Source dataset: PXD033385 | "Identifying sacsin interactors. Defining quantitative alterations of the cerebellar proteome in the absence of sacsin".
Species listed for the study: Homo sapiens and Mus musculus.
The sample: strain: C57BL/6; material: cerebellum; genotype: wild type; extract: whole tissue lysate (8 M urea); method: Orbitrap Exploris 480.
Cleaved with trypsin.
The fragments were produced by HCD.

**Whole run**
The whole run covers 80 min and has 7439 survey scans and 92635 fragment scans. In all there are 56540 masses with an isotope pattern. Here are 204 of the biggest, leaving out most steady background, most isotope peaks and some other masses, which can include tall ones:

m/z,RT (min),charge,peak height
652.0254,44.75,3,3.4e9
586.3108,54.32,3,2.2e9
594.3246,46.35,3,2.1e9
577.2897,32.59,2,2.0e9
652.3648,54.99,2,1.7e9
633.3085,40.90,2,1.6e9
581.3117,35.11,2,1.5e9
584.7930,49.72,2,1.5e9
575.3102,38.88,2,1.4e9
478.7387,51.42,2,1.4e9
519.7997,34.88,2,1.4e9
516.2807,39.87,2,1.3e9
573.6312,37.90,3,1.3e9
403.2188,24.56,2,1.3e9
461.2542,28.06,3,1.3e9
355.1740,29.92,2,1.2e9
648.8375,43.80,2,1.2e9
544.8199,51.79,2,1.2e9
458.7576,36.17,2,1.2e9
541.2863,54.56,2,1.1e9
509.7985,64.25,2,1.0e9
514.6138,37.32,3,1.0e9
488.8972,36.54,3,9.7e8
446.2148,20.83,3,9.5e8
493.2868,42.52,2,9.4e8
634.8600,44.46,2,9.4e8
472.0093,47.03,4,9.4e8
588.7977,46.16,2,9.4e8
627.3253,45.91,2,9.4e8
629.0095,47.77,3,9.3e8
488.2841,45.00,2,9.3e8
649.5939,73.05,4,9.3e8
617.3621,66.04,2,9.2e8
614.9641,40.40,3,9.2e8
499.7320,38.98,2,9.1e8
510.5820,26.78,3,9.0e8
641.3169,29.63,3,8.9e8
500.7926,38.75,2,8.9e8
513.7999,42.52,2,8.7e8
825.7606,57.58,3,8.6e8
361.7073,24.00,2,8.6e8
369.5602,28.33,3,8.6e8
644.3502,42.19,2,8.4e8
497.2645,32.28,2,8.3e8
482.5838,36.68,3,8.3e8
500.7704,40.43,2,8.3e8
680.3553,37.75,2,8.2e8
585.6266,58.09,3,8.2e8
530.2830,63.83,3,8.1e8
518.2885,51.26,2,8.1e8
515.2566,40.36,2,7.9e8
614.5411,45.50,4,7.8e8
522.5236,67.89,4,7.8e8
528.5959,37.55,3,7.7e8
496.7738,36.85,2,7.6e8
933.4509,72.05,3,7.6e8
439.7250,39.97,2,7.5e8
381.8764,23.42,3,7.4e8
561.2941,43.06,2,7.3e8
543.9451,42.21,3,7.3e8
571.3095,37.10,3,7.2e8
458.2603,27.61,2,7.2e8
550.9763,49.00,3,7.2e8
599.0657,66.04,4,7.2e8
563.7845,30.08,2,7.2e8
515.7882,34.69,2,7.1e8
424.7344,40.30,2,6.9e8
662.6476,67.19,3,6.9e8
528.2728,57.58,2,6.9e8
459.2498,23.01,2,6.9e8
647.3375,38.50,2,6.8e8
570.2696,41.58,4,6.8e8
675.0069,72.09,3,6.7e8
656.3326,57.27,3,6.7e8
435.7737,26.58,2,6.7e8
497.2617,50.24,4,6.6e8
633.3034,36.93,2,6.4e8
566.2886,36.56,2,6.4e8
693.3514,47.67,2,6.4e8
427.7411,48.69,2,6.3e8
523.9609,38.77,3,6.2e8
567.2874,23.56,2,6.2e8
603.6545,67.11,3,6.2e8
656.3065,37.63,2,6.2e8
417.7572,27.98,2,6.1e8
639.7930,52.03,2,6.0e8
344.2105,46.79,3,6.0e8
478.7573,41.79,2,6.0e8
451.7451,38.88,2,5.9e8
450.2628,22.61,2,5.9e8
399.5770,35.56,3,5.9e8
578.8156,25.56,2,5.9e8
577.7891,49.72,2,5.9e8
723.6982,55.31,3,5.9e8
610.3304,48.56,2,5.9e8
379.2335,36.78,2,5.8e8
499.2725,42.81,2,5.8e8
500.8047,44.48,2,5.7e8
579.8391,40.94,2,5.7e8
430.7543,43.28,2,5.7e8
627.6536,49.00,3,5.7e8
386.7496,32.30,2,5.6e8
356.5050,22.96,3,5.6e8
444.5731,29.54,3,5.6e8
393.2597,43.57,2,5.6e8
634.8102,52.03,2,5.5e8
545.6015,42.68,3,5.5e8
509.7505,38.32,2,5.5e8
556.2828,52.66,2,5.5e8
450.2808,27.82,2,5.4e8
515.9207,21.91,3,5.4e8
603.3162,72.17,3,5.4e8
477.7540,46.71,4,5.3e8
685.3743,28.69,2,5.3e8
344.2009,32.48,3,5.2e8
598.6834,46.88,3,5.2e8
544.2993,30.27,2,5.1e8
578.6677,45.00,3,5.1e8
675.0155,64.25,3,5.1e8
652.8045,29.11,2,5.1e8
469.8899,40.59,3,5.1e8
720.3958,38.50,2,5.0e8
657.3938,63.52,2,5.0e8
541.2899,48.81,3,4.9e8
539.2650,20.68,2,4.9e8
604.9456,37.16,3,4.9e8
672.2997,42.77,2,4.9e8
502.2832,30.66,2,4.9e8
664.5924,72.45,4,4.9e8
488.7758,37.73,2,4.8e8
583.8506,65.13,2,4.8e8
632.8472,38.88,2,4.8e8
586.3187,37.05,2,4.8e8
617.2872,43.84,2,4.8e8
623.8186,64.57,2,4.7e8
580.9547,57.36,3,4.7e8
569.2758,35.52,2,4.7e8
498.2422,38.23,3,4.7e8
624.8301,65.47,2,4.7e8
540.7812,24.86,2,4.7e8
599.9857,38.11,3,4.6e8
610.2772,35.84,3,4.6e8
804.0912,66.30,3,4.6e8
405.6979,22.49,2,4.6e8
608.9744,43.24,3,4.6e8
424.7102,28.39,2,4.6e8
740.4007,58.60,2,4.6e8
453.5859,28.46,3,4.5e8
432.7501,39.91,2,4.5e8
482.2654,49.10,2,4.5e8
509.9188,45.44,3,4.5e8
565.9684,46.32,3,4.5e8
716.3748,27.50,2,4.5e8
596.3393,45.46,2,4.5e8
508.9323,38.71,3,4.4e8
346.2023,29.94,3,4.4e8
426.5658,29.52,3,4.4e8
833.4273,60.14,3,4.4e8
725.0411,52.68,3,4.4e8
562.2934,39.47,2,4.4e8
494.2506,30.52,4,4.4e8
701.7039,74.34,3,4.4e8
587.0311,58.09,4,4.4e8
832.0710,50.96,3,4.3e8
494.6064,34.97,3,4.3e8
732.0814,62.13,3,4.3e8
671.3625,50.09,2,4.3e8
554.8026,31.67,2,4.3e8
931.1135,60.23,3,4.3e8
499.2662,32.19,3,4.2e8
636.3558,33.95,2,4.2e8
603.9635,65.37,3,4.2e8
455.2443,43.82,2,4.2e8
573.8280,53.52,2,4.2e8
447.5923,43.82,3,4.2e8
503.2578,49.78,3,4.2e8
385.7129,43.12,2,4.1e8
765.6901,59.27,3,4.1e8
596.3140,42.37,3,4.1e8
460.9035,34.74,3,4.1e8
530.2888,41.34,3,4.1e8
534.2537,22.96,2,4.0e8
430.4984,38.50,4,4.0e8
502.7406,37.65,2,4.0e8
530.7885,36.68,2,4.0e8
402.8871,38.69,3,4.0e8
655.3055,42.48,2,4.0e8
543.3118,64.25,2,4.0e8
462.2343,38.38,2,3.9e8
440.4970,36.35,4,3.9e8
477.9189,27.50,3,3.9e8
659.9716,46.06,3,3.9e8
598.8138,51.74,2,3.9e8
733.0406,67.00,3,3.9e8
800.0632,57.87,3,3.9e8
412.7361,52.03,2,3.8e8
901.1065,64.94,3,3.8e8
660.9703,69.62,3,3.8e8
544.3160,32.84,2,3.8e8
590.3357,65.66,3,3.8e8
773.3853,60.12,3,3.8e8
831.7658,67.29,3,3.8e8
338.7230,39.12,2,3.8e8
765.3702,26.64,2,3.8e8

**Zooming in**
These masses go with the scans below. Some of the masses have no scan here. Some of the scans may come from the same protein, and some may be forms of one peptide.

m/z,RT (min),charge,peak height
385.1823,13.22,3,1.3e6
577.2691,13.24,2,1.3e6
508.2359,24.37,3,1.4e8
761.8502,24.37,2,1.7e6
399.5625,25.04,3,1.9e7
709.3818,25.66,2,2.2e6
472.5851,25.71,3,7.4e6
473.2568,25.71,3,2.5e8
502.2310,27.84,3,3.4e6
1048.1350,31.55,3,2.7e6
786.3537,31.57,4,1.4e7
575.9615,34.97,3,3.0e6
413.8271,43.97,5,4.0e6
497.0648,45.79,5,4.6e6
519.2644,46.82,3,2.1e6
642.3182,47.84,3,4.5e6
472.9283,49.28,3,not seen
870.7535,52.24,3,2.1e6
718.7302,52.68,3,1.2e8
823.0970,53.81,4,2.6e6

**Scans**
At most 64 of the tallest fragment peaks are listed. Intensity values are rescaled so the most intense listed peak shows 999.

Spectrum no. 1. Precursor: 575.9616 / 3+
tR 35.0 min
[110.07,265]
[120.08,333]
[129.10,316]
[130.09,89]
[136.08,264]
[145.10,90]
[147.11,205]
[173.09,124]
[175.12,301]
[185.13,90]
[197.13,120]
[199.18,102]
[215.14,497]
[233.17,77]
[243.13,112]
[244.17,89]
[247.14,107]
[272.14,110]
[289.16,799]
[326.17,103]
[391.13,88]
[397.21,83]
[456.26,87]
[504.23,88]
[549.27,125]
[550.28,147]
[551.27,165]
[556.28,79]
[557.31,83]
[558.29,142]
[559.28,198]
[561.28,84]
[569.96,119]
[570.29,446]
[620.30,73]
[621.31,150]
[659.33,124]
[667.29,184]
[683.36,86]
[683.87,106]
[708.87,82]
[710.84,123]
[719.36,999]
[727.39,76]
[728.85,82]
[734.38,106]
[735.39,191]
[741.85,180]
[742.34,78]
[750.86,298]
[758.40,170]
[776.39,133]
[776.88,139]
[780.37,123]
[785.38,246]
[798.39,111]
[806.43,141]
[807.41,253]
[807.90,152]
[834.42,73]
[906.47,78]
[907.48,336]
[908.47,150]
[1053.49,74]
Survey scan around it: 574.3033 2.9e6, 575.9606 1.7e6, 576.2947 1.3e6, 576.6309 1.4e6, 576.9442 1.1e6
Leading candidate: RMSEYITTALRDNR [99%]
Protein: RUN domain-containing protein 3A (Rundc3a, O08576)
Fragment matches:
136.08,imm(Y)
175.12,y1+
272.14,y2-NH3+
289.16,y2+
456.26,int(ALRD)
504.23,b4+
569.96,parent-H2O+++
570.29,parent-NH3+++
667.29,b5+
710.84,b12-NH3++
719.36,b12++
727.39,y6-NH3+
776.39,b13++
776.88,y13-NH3++
780.37,b6+
785.38,y13++
1053.49,b9+

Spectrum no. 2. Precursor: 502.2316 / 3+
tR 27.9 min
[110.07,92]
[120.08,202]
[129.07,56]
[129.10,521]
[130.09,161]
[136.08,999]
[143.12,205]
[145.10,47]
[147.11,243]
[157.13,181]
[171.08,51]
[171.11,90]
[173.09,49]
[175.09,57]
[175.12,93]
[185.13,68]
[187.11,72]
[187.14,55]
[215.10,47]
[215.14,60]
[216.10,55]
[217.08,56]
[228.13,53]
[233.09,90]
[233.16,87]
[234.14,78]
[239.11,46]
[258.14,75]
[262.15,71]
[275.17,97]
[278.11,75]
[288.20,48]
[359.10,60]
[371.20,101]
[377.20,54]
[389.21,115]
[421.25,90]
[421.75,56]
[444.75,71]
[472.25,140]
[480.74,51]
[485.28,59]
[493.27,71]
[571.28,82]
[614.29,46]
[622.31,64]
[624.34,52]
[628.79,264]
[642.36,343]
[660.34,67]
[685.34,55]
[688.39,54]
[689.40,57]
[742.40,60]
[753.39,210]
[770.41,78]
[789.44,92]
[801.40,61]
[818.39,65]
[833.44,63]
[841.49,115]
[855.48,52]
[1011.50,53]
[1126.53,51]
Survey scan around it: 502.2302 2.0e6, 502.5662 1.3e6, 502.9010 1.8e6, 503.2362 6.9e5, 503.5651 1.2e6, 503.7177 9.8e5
Leading candidate: no peptide assigned

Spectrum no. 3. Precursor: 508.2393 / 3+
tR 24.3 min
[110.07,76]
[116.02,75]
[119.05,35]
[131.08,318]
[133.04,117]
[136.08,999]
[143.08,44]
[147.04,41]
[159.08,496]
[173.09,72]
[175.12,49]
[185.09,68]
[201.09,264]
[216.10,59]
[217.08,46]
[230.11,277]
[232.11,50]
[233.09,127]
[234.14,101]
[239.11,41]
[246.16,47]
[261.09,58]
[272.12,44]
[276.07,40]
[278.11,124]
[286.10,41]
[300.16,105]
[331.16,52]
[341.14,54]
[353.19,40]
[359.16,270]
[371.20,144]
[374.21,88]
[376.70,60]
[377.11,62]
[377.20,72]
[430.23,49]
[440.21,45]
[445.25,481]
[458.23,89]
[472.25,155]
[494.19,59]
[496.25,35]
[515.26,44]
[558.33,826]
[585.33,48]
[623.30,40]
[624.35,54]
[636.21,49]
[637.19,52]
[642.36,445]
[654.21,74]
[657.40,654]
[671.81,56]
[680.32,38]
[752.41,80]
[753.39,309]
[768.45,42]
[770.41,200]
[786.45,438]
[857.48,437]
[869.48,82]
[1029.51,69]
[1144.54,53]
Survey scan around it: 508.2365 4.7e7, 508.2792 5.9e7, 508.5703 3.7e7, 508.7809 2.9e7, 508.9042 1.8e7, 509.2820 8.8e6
Leading candidate: YNTDC(cam)VQGLTHSK [90%]
Protein: Sodium/potassium-transporting ATPase subunit alpha-3 (Atp1a3, Q6PIC6)
Fragment matches:
110.07,imm(H)
133.04,imm(C(cam))
136.08,imm(Y)
234.14,y2+
261.09,b2-NH3+
278.11,b2+
353.19,y3-H2O+
371.20,y3+
376.70,y7-H2O++
377.11,int(TDC(cam))
377.20,y7-NH3++
472.25,y4+
494.19,b4+
515.26,y9++
585.33,y5+
623.30,y11++
624.35,y6-H2O+
636.21,b5-H2O+
637.19,b5-NH3+
642.36,y6+
654.21,b5+
671.81,y12-NH3++
680.32,y12++
752.41,y7-H2O+
753.39,y7-NH3+
770.41,y7+
869.48,y8+
1029.51,y9+
1144.54,y10+

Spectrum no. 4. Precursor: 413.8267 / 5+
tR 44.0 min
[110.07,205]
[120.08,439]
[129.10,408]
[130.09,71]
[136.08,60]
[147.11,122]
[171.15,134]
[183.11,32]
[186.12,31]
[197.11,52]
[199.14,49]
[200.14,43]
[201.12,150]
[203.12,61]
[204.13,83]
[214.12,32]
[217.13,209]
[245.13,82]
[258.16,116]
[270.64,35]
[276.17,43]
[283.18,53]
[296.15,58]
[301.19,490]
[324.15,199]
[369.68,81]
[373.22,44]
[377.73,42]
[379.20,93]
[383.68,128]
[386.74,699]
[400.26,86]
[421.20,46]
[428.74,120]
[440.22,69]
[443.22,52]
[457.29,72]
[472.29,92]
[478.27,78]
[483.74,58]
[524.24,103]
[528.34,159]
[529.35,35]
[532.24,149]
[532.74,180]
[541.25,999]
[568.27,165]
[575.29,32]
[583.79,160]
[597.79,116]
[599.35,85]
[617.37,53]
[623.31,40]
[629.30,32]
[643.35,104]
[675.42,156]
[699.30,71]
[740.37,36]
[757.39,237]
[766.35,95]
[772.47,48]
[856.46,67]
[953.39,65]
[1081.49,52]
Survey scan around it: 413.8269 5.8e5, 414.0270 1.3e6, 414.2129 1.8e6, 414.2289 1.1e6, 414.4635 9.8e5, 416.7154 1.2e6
Leading candidate: KAQDEGHLSDIVPFKVPGK [99%]
Protein: Trifunctional enzyme subunit beta, mitochondrial (Hadhb, Q99JY0)
Fragment matches:
110.07,imm(H)
120.08,imm(F)
129.10,y1-H2O+
130.09,y1-NH3+
147.11,y1+
183.11,b2-NH3+
186.12,y2-H2O+
200.14,b2+
201.12,int(LS)
204.13,y2+
217.13,int(PF-CO)
245.13,int(PF)
258.16,y7+++
276.17,int(FK)
283.18,y3-H2O+
301.19,y3+
373.22,int(PFK)
383.68,b7++
386.74,y7++
400.26,y4+
440.22,b8++
443.22,b4+
472.29,int(VPFK)
483.74,b9++
532.24,b10-H2O++
532.74,b10-NH3++
541.25,b10++
597.79,b11++
675.42,y6+
766.35,b7+
772.47,y7+
1081.49,b10+
Looks chimeric with: HWPFMVVNDAGRPK/4 at m/z 414.21, with b2+ 324.15, b3+ 421.20, y4+ 457.29, b4+ 568.27, y6+ 643.35, b5+ 699.30, y7+ 757.39, y8+ 856.46

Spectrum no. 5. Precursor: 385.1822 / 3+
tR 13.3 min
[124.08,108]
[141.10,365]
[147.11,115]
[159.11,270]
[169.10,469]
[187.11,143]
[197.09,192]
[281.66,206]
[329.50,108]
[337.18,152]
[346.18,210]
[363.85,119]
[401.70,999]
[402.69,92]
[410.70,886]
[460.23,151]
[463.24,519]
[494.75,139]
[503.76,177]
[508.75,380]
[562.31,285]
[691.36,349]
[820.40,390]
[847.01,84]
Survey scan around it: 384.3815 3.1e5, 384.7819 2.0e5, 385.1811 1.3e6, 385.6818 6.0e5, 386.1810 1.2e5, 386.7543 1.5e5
Leading candidate: M(ox)SVEEVC(cam)RK [99%]
Protein: Sodium/potassium-transporting ATPase subunit alpha-3 (Atp1a3, Q6PIC6)
Fragment matches:
147.11,y1+
159.11,int(SV-CO)
169.10,int(SV-H2O)
187.11,int(SV)
281.66,y4++
337.18,y5-H2O++
346.18,y5++
363.85,parent-CH4SO+++
401.70,y6-H2O++
410.70,y6++
460.23,y7++
463.24,y3+
494.75,y8-H2O++
503.76,y8++
562.31,y4+
691.36,y5+
820.40,y6+

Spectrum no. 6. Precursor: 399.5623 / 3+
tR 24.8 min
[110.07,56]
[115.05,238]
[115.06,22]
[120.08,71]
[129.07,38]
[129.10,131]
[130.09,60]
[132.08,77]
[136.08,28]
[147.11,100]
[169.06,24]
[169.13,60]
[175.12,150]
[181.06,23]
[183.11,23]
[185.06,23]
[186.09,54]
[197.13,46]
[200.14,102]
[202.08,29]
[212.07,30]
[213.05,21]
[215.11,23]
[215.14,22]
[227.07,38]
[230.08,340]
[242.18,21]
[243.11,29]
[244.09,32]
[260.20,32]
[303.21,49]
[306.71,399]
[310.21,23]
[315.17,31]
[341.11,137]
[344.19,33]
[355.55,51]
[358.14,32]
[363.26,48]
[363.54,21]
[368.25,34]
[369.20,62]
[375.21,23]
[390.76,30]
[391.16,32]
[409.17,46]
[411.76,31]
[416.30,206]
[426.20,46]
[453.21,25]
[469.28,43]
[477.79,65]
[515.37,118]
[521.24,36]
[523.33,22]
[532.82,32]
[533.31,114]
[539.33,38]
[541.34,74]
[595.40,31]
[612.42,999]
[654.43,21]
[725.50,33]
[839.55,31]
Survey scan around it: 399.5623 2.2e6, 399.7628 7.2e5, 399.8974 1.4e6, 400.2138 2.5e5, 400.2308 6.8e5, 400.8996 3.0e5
Leading candidate: GGQDNIPVLKR [99%]
Protein: Sodium/potassium-transporting ATPase subunit alpha-3 (Atp1a3, Q6PIC6)
Fragment matches:
115.05,b2+
169.13,int(PV-CO)
175.12,y1+
186.09,int(GQ)
197.13,int(PV)
200.14,y3-NH3++
202.08,int(DN-CO)
215.11,a3+
230.08,int(DN)
242.18,int(LK)
243.11,b3+
244.09,int(QD)
303.21,y2+
306.71,y5++
310.21,int(IPV)
341.11,b4-NH3+
358.14,b4+
363.26,y6++
411.76,y7-NH3++
416.30,y3+
469.28,y8-NH3++
477.79,y8++
515.37,y4+
532.82,y9-H2O++
533.31,y9-NH3++
595.40,y5-NH3+
612.42,y5+
725.50,y6+
839.55,y7+

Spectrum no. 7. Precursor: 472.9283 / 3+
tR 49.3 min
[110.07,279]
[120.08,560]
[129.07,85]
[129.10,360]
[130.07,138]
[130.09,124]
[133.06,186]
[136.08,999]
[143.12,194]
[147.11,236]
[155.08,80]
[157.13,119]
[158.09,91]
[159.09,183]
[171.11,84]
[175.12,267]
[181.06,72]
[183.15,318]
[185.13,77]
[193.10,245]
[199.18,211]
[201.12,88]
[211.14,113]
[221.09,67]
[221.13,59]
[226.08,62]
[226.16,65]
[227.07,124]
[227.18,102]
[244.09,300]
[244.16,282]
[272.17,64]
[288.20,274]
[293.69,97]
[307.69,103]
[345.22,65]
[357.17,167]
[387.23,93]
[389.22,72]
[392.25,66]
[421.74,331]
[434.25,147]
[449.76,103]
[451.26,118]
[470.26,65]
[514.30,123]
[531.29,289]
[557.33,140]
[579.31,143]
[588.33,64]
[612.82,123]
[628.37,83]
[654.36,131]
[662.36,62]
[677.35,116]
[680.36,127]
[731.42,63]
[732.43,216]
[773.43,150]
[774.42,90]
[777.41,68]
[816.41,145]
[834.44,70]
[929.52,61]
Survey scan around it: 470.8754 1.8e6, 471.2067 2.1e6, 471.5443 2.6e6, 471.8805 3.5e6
Leading candidate: DQLLLGPTYATPK [99%]
Protein: Trifunctional enzyme subunit beta, mitochondrial (Hadhb, Q99JY0)
Fragment matches:
129.10,y1-H2O+
130.09,y1-NH3+
136.08,imm(Y)
147.11,y1+
226.08,b2-H2O+
226.16,y2-H2O+
227.07,b2-NH3+
244.09,b2+
244.16,y2+
345.22,y3+
357.17,b3+
389.22,y7++
470.26,b4+
579.31,y5+
662.36,y6-H2O+
680.36,y6+
777.41,y7+
816.41,y8-H2O+
834.44,y8+
929.52,y9-H2O+

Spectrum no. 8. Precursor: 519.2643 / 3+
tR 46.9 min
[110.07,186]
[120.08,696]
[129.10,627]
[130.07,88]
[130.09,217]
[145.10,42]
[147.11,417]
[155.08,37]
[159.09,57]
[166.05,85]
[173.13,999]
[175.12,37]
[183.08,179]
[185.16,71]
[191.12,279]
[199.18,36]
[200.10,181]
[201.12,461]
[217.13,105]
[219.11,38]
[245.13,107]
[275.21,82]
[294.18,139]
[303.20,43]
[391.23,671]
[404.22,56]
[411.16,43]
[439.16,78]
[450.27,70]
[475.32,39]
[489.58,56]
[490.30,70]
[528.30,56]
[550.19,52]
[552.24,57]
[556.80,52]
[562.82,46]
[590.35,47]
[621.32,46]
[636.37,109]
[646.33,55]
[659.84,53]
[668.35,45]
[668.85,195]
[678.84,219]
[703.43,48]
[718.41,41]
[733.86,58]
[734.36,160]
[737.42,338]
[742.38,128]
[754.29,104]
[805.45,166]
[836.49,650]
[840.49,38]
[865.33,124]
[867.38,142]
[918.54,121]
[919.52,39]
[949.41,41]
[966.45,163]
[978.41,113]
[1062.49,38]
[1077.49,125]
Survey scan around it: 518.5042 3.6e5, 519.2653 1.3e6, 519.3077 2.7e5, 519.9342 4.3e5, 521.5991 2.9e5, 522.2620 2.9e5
Leading candidate: AQDEGHLSDIVPFK [99%]
Protein: Trifunctional enzyme subunit beta, mitochondrial (Hadhb, Q99JY0)
Fragment matches:
110.07,imm(H)
120.08,imm(F)
129.10,y1-H2O+
130.09,y1-NH3+
147.11,y1+
183.08,b2-NH3+
200.10,b2+
294.18,y2+
391.23,y3+
439.16,int(DEGH)
490.30,y4+
528.30,y9++
556.80,y10++
621.32,y11++
678.84,y12++
718.41,y6+
733.86,y13-H2O++
734.36,y13-NH3++
805.45,y7+
Looks chimeric with: TVVTSVFGVK/2 at m/z 518.80, with b2+ 201.12, y3+ 303.20, y4+ 450.27, y6+ 636.37, y7+ 737.42, y8+ 836.49

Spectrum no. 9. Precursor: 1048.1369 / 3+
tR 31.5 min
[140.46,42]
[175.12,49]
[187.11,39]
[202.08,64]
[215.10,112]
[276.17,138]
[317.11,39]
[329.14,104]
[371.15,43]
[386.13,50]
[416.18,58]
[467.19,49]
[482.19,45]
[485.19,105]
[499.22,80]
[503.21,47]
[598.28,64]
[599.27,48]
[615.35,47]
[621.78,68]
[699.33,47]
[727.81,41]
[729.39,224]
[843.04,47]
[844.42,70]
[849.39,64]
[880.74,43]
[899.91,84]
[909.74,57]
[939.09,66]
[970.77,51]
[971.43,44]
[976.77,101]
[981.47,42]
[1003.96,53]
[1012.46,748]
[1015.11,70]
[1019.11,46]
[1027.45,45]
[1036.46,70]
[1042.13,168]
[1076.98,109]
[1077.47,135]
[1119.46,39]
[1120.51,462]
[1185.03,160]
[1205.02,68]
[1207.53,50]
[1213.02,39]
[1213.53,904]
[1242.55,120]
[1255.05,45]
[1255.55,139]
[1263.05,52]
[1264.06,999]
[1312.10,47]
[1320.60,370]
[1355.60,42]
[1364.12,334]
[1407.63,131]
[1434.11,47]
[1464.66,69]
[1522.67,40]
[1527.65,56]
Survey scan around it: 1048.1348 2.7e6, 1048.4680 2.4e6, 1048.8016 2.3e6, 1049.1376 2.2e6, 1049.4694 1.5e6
Leading candidate: VDNSSLTGESEPQTRSPDC(cam)THDNPLETR [99%]
Protein: Sodium/potassium-transporting ATPase subunit alpha-3 (Atp1a3, Q6PIC6)
Fragment matches:
175.12,y1+
187.11,a2+
202.08,int(NS)
215.10,b2+
276.17,y2+
317.11,int(DNS)
329.14,b3+
416.18,b4+
485.19,b5-H2O+
503.21,b5+
598.28,b6-H2O+
599.27,b6-NH3+
615.35,y5+
621.78,y10++
699.33,b7-H2O+
727.81,y12++
729.39,y6+
844.42,y7+
849.39,y14++
899.91,y15++
976.77,y26+++
981.47,y8+
1003.96,y17-NH3++
1012.46,y17++
1015.11,y27+++
1042.13,parent-H2O+++
1076.98,y18++
1120.51,y19++
1185.03,y20++
1205.02,y21-NH3++
1213.53,y21++
1242.55,y10+
1255.05,y22-H2O++
1264.06,y22++
1312.10,y23-NH3++
1320.60,y23++
1355.60,y24-NH3++
1364.12,y24++
1407.63,y25++
1434.11,b26++
1464.66,y26++

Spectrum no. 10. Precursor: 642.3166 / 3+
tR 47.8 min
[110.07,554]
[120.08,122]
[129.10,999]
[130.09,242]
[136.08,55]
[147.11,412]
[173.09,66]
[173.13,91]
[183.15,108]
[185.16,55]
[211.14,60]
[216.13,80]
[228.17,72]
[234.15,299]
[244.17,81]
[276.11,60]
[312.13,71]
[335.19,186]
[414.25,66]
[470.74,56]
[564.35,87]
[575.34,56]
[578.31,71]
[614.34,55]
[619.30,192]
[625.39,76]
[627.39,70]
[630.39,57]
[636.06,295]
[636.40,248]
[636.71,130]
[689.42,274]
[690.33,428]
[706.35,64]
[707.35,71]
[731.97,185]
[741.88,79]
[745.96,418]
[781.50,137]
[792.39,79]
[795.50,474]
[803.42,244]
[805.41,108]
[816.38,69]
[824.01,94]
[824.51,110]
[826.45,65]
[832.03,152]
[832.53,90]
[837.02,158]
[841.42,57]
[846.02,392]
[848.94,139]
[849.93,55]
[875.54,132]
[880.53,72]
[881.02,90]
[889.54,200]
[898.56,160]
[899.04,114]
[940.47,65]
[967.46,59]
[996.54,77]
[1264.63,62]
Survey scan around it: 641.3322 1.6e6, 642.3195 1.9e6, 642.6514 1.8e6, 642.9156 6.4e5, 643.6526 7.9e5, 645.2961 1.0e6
Leading candidate: SSHTW(ox)VALSHIAGLC(cam)NR [35%]
Protein: Sodium/potassium-transporting ATPase subunit alpha-3 (Atp1a3, Q6PIC6), if the peptide is right
Fragment matches:
110.07,imm(H)
312.13,b3+
470.74,y8++
619.30,y5+
690.33,y6+
803.42,y7+
940.47,y8+
967.46,b9-H2O+

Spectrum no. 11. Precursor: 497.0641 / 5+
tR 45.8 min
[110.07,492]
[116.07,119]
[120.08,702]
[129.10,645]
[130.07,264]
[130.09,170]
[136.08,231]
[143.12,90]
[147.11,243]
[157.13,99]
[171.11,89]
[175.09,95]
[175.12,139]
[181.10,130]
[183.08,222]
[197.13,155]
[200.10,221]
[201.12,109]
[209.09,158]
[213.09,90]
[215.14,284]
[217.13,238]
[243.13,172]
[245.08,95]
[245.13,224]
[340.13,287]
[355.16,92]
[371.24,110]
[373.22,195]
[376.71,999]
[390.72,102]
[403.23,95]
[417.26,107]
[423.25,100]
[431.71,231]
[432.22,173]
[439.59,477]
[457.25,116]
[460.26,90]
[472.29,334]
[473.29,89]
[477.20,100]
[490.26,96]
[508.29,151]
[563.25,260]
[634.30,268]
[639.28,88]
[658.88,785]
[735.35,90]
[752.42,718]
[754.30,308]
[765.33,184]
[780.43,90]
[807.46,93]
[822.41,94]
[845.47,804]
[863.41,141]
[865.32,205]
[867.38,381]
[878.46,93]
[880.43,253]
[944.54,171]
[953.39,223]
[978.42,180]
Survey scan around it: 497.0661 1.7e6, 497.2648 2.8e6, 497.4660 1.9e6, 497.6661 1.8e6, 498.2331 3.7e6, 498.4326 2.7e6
Leading candidate: AQDEGHLSDIVPFKVPGKDTVTK [90%]
Protein: Trifunctional enzyme subunit beta, mitochondrial (Hadhb, Q99JY0)
Fragment matches:
110.07,imm(H)
116.07,y2-NH3++
120.08,imm(F)
129.10,y1-H2O+
130.09,y1-NH3+
147.11,y1+
183.08,b2-NH3+
200.10,b2+
373.22,int(PFK)
439.59,y12+++
472.29,int(VPFK)
658.88,y12++
845.47,y8+
944.54,y9+
953.39,b9+

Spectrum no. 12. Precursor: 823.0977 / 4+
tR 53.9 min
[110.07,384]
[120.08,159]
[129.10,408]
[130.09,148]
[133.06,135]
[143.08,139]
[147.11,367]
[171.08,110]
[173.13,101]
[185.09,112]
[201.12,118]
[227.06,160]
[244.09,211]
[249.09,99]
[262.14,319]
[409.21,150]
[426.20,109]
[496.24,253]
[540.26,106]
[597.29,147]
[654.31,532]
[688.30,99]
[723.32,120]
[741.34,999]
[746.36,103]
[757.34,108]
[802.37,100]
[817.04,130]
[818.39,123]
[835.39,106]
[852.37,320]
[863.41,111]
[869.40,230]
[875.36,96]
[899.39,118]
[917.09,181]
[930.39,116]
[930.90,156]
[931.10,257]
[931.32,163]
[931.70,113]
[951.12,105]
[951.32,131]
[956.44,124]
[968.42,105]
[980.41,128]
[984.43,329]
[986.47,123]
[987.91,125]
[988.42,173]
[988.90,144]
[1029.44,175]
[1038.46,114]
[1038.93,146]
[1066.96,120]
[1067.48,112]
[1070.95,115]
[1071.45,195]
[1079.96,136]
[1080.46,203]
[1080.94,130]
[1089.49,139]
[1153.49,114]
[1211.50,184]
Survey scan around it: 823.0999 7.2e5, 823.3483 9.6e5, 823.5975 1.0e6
Leading candidate: M(ox)TVAHMW(diox)FDNQIHEADTTEDQSGTSFDK [15%] / M(ox)TVAHM(diox)WFDNQIHEADTTEDQSGTSFDK [10%] / MTVAHM(ox)W(diox)FDNQIHEADTTEDQSGTSFDK [10%]
The peaks do not settle the modification site.
Protein: Sodium/potassium-transporting ATPase subunit alpha-3 (Atp1a3, Q6PIC6), if the peptide is right
Fragment matches, taking the likeliest candidate:
110.07,imm(H)
120.08,imm(F)
129.10,y1-H2O+
130.09,y1-NH3+
147.11,y1+
173.13,int(TV-CO)
185.09,b2-CH4SO+
201.12,int(TV)
244.09,int(DQ)
249.09,b2+
262.14,y2+
409.21,y3+
426.20,y8-H2O++
496.24,y4+
597.29,y5+
654.31,y6+
723.32,y7-H2O+
741.34,y7+
852.37,y8-NH3+
869.40,y8+
875.36,y16-H2O++
930.39,b15++
930.90,b15++ M+1
984.43,y9+
987.91,b16++
988.42,b16++ M+1
1029.44,b17-H2O++
1079.96,b18-H2O++
1080.46,b18-NH3++
1153.49,b19++

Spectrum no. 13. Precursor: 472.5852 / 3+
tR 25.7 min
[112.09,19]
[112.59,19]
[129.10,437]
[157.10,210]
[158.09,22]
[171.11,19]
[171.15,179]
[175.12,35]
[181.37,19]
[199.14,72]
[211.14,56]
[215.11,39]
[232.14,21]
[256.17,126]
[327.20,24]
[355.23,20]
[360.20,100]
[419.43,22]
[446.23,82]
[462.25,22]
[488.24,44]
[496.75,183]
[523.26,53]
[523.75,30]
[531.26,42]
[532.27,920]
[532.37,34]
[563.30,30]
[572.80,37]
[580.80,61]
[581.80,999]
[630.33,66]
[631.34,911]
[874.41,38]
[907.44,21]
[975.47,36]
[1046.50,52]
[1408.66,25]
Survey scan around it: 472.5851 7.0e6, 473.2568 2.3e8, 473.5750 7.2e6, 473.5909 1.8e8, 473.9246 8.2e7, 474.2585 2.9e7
Leading candidate: GVVVAT(-h2o)GDRTVM(ox)GR [35%]
Protein: Sodium/potassium-transporting ATPase subunit alpha-3 (Atp1a3, Q6PIC6), if the peptide is right
Fragment matches:
112.09,imm(R-NH3)
129.10,a2+
157.10,b2+
158.09,y1-NH3+
175.12,y1+
215.11,y2-NH3+
232.14,y2+
256.17,b3+
355.23,b4+
531.26,y10++
580.80,y11++
630.33,y12++
907.44,y8+

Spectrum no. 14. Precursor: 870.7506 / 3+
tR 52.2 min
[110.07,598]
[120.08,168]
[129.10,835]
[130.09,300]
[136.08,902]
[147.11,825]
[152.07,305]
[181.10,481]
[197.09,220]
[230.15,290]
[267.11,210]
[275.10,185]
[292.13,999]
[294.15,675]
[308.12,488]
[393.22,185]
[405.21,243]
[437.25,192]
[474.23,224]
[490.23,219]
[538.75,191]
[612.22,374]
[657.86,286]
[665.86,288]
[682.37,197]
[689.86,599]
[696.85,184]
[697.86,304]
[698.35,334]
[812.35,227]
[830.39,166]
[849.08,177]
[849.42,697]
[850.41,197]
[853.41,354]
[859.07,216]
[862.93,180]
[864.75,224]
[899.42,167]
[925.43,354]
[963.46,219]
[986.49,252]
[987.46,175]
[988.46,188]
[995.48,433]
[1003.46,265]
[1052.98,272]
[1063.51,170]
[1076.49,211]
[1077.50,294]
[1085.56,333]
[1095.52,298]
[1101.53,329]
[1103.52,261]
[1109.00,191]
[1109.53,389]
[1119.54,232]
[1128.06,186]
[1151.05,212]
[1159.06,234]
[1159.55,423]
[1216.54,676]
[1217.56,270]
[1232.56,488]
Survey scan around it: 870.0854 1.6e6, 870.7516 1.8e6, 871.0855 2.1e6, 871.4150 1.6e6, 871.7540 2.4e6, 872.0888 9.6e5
Leading candidate: no peptide assigned

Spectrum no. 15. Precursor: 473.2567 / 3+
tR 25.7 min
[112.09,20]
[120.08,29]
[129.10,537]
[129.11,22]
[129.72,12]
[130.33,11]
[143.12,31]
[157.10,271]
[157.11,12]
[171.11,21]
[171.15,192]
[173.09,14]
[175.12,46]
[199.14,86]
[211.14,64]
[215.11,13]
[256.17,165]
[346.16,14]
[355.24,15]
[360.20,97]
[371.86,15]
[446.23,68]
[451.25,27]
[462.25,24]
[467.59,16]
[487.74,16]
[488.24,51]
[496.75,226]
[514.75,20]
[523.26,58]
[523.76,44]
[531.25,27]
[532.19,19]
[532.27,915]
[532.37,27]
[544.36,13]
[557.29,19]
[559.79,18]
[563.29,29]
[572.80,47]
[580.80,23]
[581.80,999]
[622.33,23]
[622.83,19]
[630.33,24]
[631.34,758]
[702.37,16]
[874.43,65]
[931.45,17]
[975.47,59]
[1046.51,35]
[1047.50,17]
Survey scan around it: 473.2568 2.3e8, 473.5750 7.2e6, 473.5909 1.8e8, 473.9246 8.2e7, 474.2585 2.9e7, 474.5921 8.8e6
Leading candidate: GVVVATGDRTVMGR [99%]
Protein: Sodium/potassium-transporting ATPase subunit alpha-3 (Atp1a3, Q6PIC6)
Fragment matches:
112.09,imm(R-NH3)
129.10,a2+
129.11,imm(R)
143.12,int(VA-CO)
157.10,b2+
157.11,y1-H2O+
171.11,int(VA)
171.15,int(VV-CO)
173.09,int(AT)
175.12,y1+
199.14,int(VV)
215.11,y2-NH3+
256.17,b3+
346.16,y3-NH3+
355.24,b4+
360.20,y6++
446.23,y8++
467.59,parent-NH3+++
487.74,y9-H2O++
488.24,y9-NH3++
496.75,y9++
523.26,y10-H2O++
523.76,y10-NH3++
532.27,y10++
572.80,y11-H2O++
581.80,y11++
622.33,b13++
622.83,y12-NH3++
631.34,y12++
702.37,y6-NH3+
874.43,y8-NH3+
975.47,y9-NH3+
1046.51,y10-NH3+

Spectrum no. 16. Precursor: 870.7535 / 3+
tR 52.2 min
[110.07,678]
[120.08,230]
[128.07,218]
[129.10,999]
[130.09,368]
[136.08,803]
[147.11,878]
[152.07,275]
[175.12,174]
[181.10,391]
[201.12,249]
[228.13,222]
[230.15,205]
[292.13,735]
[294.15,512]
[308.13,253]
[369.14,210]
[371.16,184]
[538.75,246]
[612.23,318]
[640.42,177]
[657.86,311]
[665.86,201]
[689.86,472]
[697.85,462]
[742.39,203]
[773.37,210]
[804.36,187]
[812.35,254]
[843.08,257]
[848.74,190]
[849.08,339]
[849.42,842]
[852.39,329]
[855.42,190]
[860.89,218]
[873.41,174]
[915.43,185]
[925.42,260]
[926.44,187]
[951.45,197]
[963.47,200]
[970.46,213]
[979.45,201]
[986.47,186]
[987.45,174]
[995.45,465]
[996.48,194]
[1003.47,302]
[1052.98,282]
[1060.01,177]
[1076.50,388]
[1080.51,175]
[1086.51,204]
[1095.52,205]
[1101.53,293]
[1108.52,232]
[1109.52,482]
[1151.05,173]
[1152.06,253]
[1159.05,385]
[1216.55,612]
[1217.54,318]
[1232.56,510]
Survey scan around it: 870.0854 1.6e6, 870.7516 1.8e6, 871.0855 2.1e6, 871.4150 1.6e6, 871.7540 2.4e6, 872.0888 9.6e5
Leading candidate: YQLSIHETEDP(ox)NDNRYLLVM(ox)K [55%] / YQLSIH(ox)ETEDPNDNRYLLVM(ox)K [10%]
The peaks do not settle the modification site.
Protein: Sodium/potassium-transporting ATPase subunit alpha-3 (Atp1a3, Q6PIC6), if the peptide is right
Fragment matches, taking the likeliest candidate:
110.07,imm(H)
129.10,y1-H2O+
130.09,y1-NH3+
136.08,imm(Y)
147.11,y1+
230.15,y2-CH4SO+
292.13,b2+
294.15,y2+
665.86,y11-CH4SO++
697.85,y11++
742.39,b6+
849.42,parent-CH4SO+++
987.45,b16-H2O++
1003.47,y16++
1052.98,b17++
1060.01,y17++
1109.52,b18++
1159.05,b19++
1216.55,b10+
1232.56,b20++

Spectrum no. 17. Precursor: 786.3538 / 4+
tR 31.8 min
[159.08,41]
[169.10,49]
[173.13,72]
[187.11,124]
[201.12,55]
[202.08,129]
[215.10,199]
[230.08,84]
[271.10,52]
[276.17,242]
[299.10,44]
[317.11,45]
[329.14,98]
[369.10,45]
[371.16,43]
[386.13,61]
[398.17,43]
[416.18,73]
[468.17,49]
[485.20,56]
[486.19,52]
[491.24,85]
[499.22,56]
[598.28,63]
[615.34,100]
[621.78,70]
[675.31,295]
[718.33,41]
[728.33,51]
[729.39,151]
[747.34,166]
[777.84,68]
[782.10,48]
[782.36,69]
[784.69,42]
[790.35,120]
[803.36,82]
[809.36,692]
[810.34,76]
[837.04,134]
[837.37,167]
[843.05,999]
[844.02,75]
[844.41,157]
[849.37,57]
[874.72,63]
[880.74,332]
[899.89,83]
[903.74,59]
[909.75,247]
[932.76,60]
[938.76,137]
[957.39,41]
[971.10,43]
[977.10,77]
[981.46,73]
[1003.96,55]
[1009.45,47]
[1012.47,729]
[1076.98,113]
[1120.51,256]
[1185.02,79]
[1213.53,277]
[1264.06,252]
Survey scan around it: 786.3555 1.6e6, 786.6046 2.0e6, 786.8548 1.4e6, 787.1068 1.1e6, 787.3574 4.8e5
Same neutral mass as scan 9, in a different charge state and at about the same time. Recurring here: scan 9's y10++, y14++, y17++, y18++, y19++, y20++, y21++ and y22++.
Leading candidate: VDNSSLTGESEPQTRSPDC(cam)THDNPLETR [99%]
Protein: Sodium/potassium-transporting ATPase subunit alpha-3 (Atp1a3, Q6PIC6)
Fragment matches:
159.08,int(TG)
173.13,int(SL-CO)
187.11,a2+
201.12,int(SL)
202.08,int(NS)
215.10,b2+
230.08,int(DN)
276.17,y2+
299.10,int(DNS-H2O)
317.11,int(DNS)
329.14,b3+
398.17,b4-H2O+
416.18,b4+
485.20,b5-H2O+
486.19,b5-NH3+
491.24,y8++
598.28,b6-H2O+
615.34,y5+
621.78,y10++
675.31,y17+++
718.33,y18+++
729.39,y6+
747.34,y19+++
782.10,parent-NH3++++
790.35,y20+++
809.36,y21+++
843.05,y22+++
844.41,y7+
849.37,y14++
880.74,y23+++
909.75,y24+++
938.76,y25+++
981.46,y8+
1003.96,y17-NH3++
1012.47,y17++
1076.98,y18++
1120.51,y19++
1185.02,y20++
1213.53,y21++
1264.06,y22++

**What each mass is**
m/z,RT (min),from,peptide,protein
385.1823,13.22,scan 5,M(ox)SVEEVC(cam)RK,Atp1a3
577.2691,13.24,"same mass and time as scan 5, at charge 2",M(ox)SVEEVC(cam)RK,Atp1a3
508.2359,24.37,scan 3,YNTDC(cam)VQGLTHSK,Atp1a3
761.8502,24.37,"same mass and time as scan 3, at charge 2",YNTDC(cam)VQGLTHSK,Atp1a3
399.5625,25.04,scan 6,GGQDNIPVLKR,Atp1a3
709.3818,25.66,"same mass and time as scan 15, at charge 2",GVVVATGDRTVMGR,Atp1a3
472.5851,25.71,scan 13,GVVVAT(-h2o)GDRTVM(ox)GR (only a guess),"Atp1a3, if the peptide is right"
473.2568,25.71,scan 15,GVVVATGDRTVMGR,Atp1a3
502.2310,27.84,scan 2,unlabelled,-
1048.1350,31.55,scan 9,VDNSSLTGESEPQTRSPDC(cam)THDNPLETR,Atp1a3
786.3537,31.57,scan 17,VDNSSLTGESEPQTRSPDC(cam)THDNPLETR,Atp1a3
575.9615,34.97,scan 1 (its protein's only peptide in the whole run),RMSEYITTALRDNR,Rundc3a (rests on one peptide)
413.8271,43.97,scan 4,KAQDEGHLSDIVPFKVPGK,Hadhb
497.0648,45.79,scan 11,AQDEGHLSDIVPFKVPGKDTVTK,Hadhb
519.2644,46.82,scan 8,AQDEGHLSDIVPFK,Hadhb
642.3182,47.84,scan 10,SSHTW(ox)VALSHIAGLC(cam)NR (only a guess),"Atp1a3, if the peptide is right"
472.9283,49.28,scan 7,DQLLLGPTYATPK,Hadhb
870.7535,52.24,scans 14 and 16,YQLSIHETEDP(ox)NDNRYLLVM(ox)K (uncertain),"Atp1a3, if the peptide is right"
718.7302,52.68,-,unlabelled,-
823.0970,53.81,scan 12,M(ox)TVAHMW(diox)FDNQIHEADTTEDQSGTSFDK (only a guess),"Atp1a3, if the peptide is right"

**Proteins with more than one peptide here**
- Scans 3, 5, 6, 9, 15 and 17: 5 peptides of Sodium/potassium-transporting ATPase subunit alpha-3 (Atp1a3, Q6PIC6). These scans cover residues 36-57, 203-230, 246-259 and 425-435 of its 1013 residues. Scans 10, 12, 13 and 16 may belong here too.
- Scans 4, 7, 8 and 11: 4 peptides of Trifunctional enzyme subunit beta, mitochondrial (Hadhb, Q99JY0). These scans cover residues 255-278 and 350-362 of its 475 residues.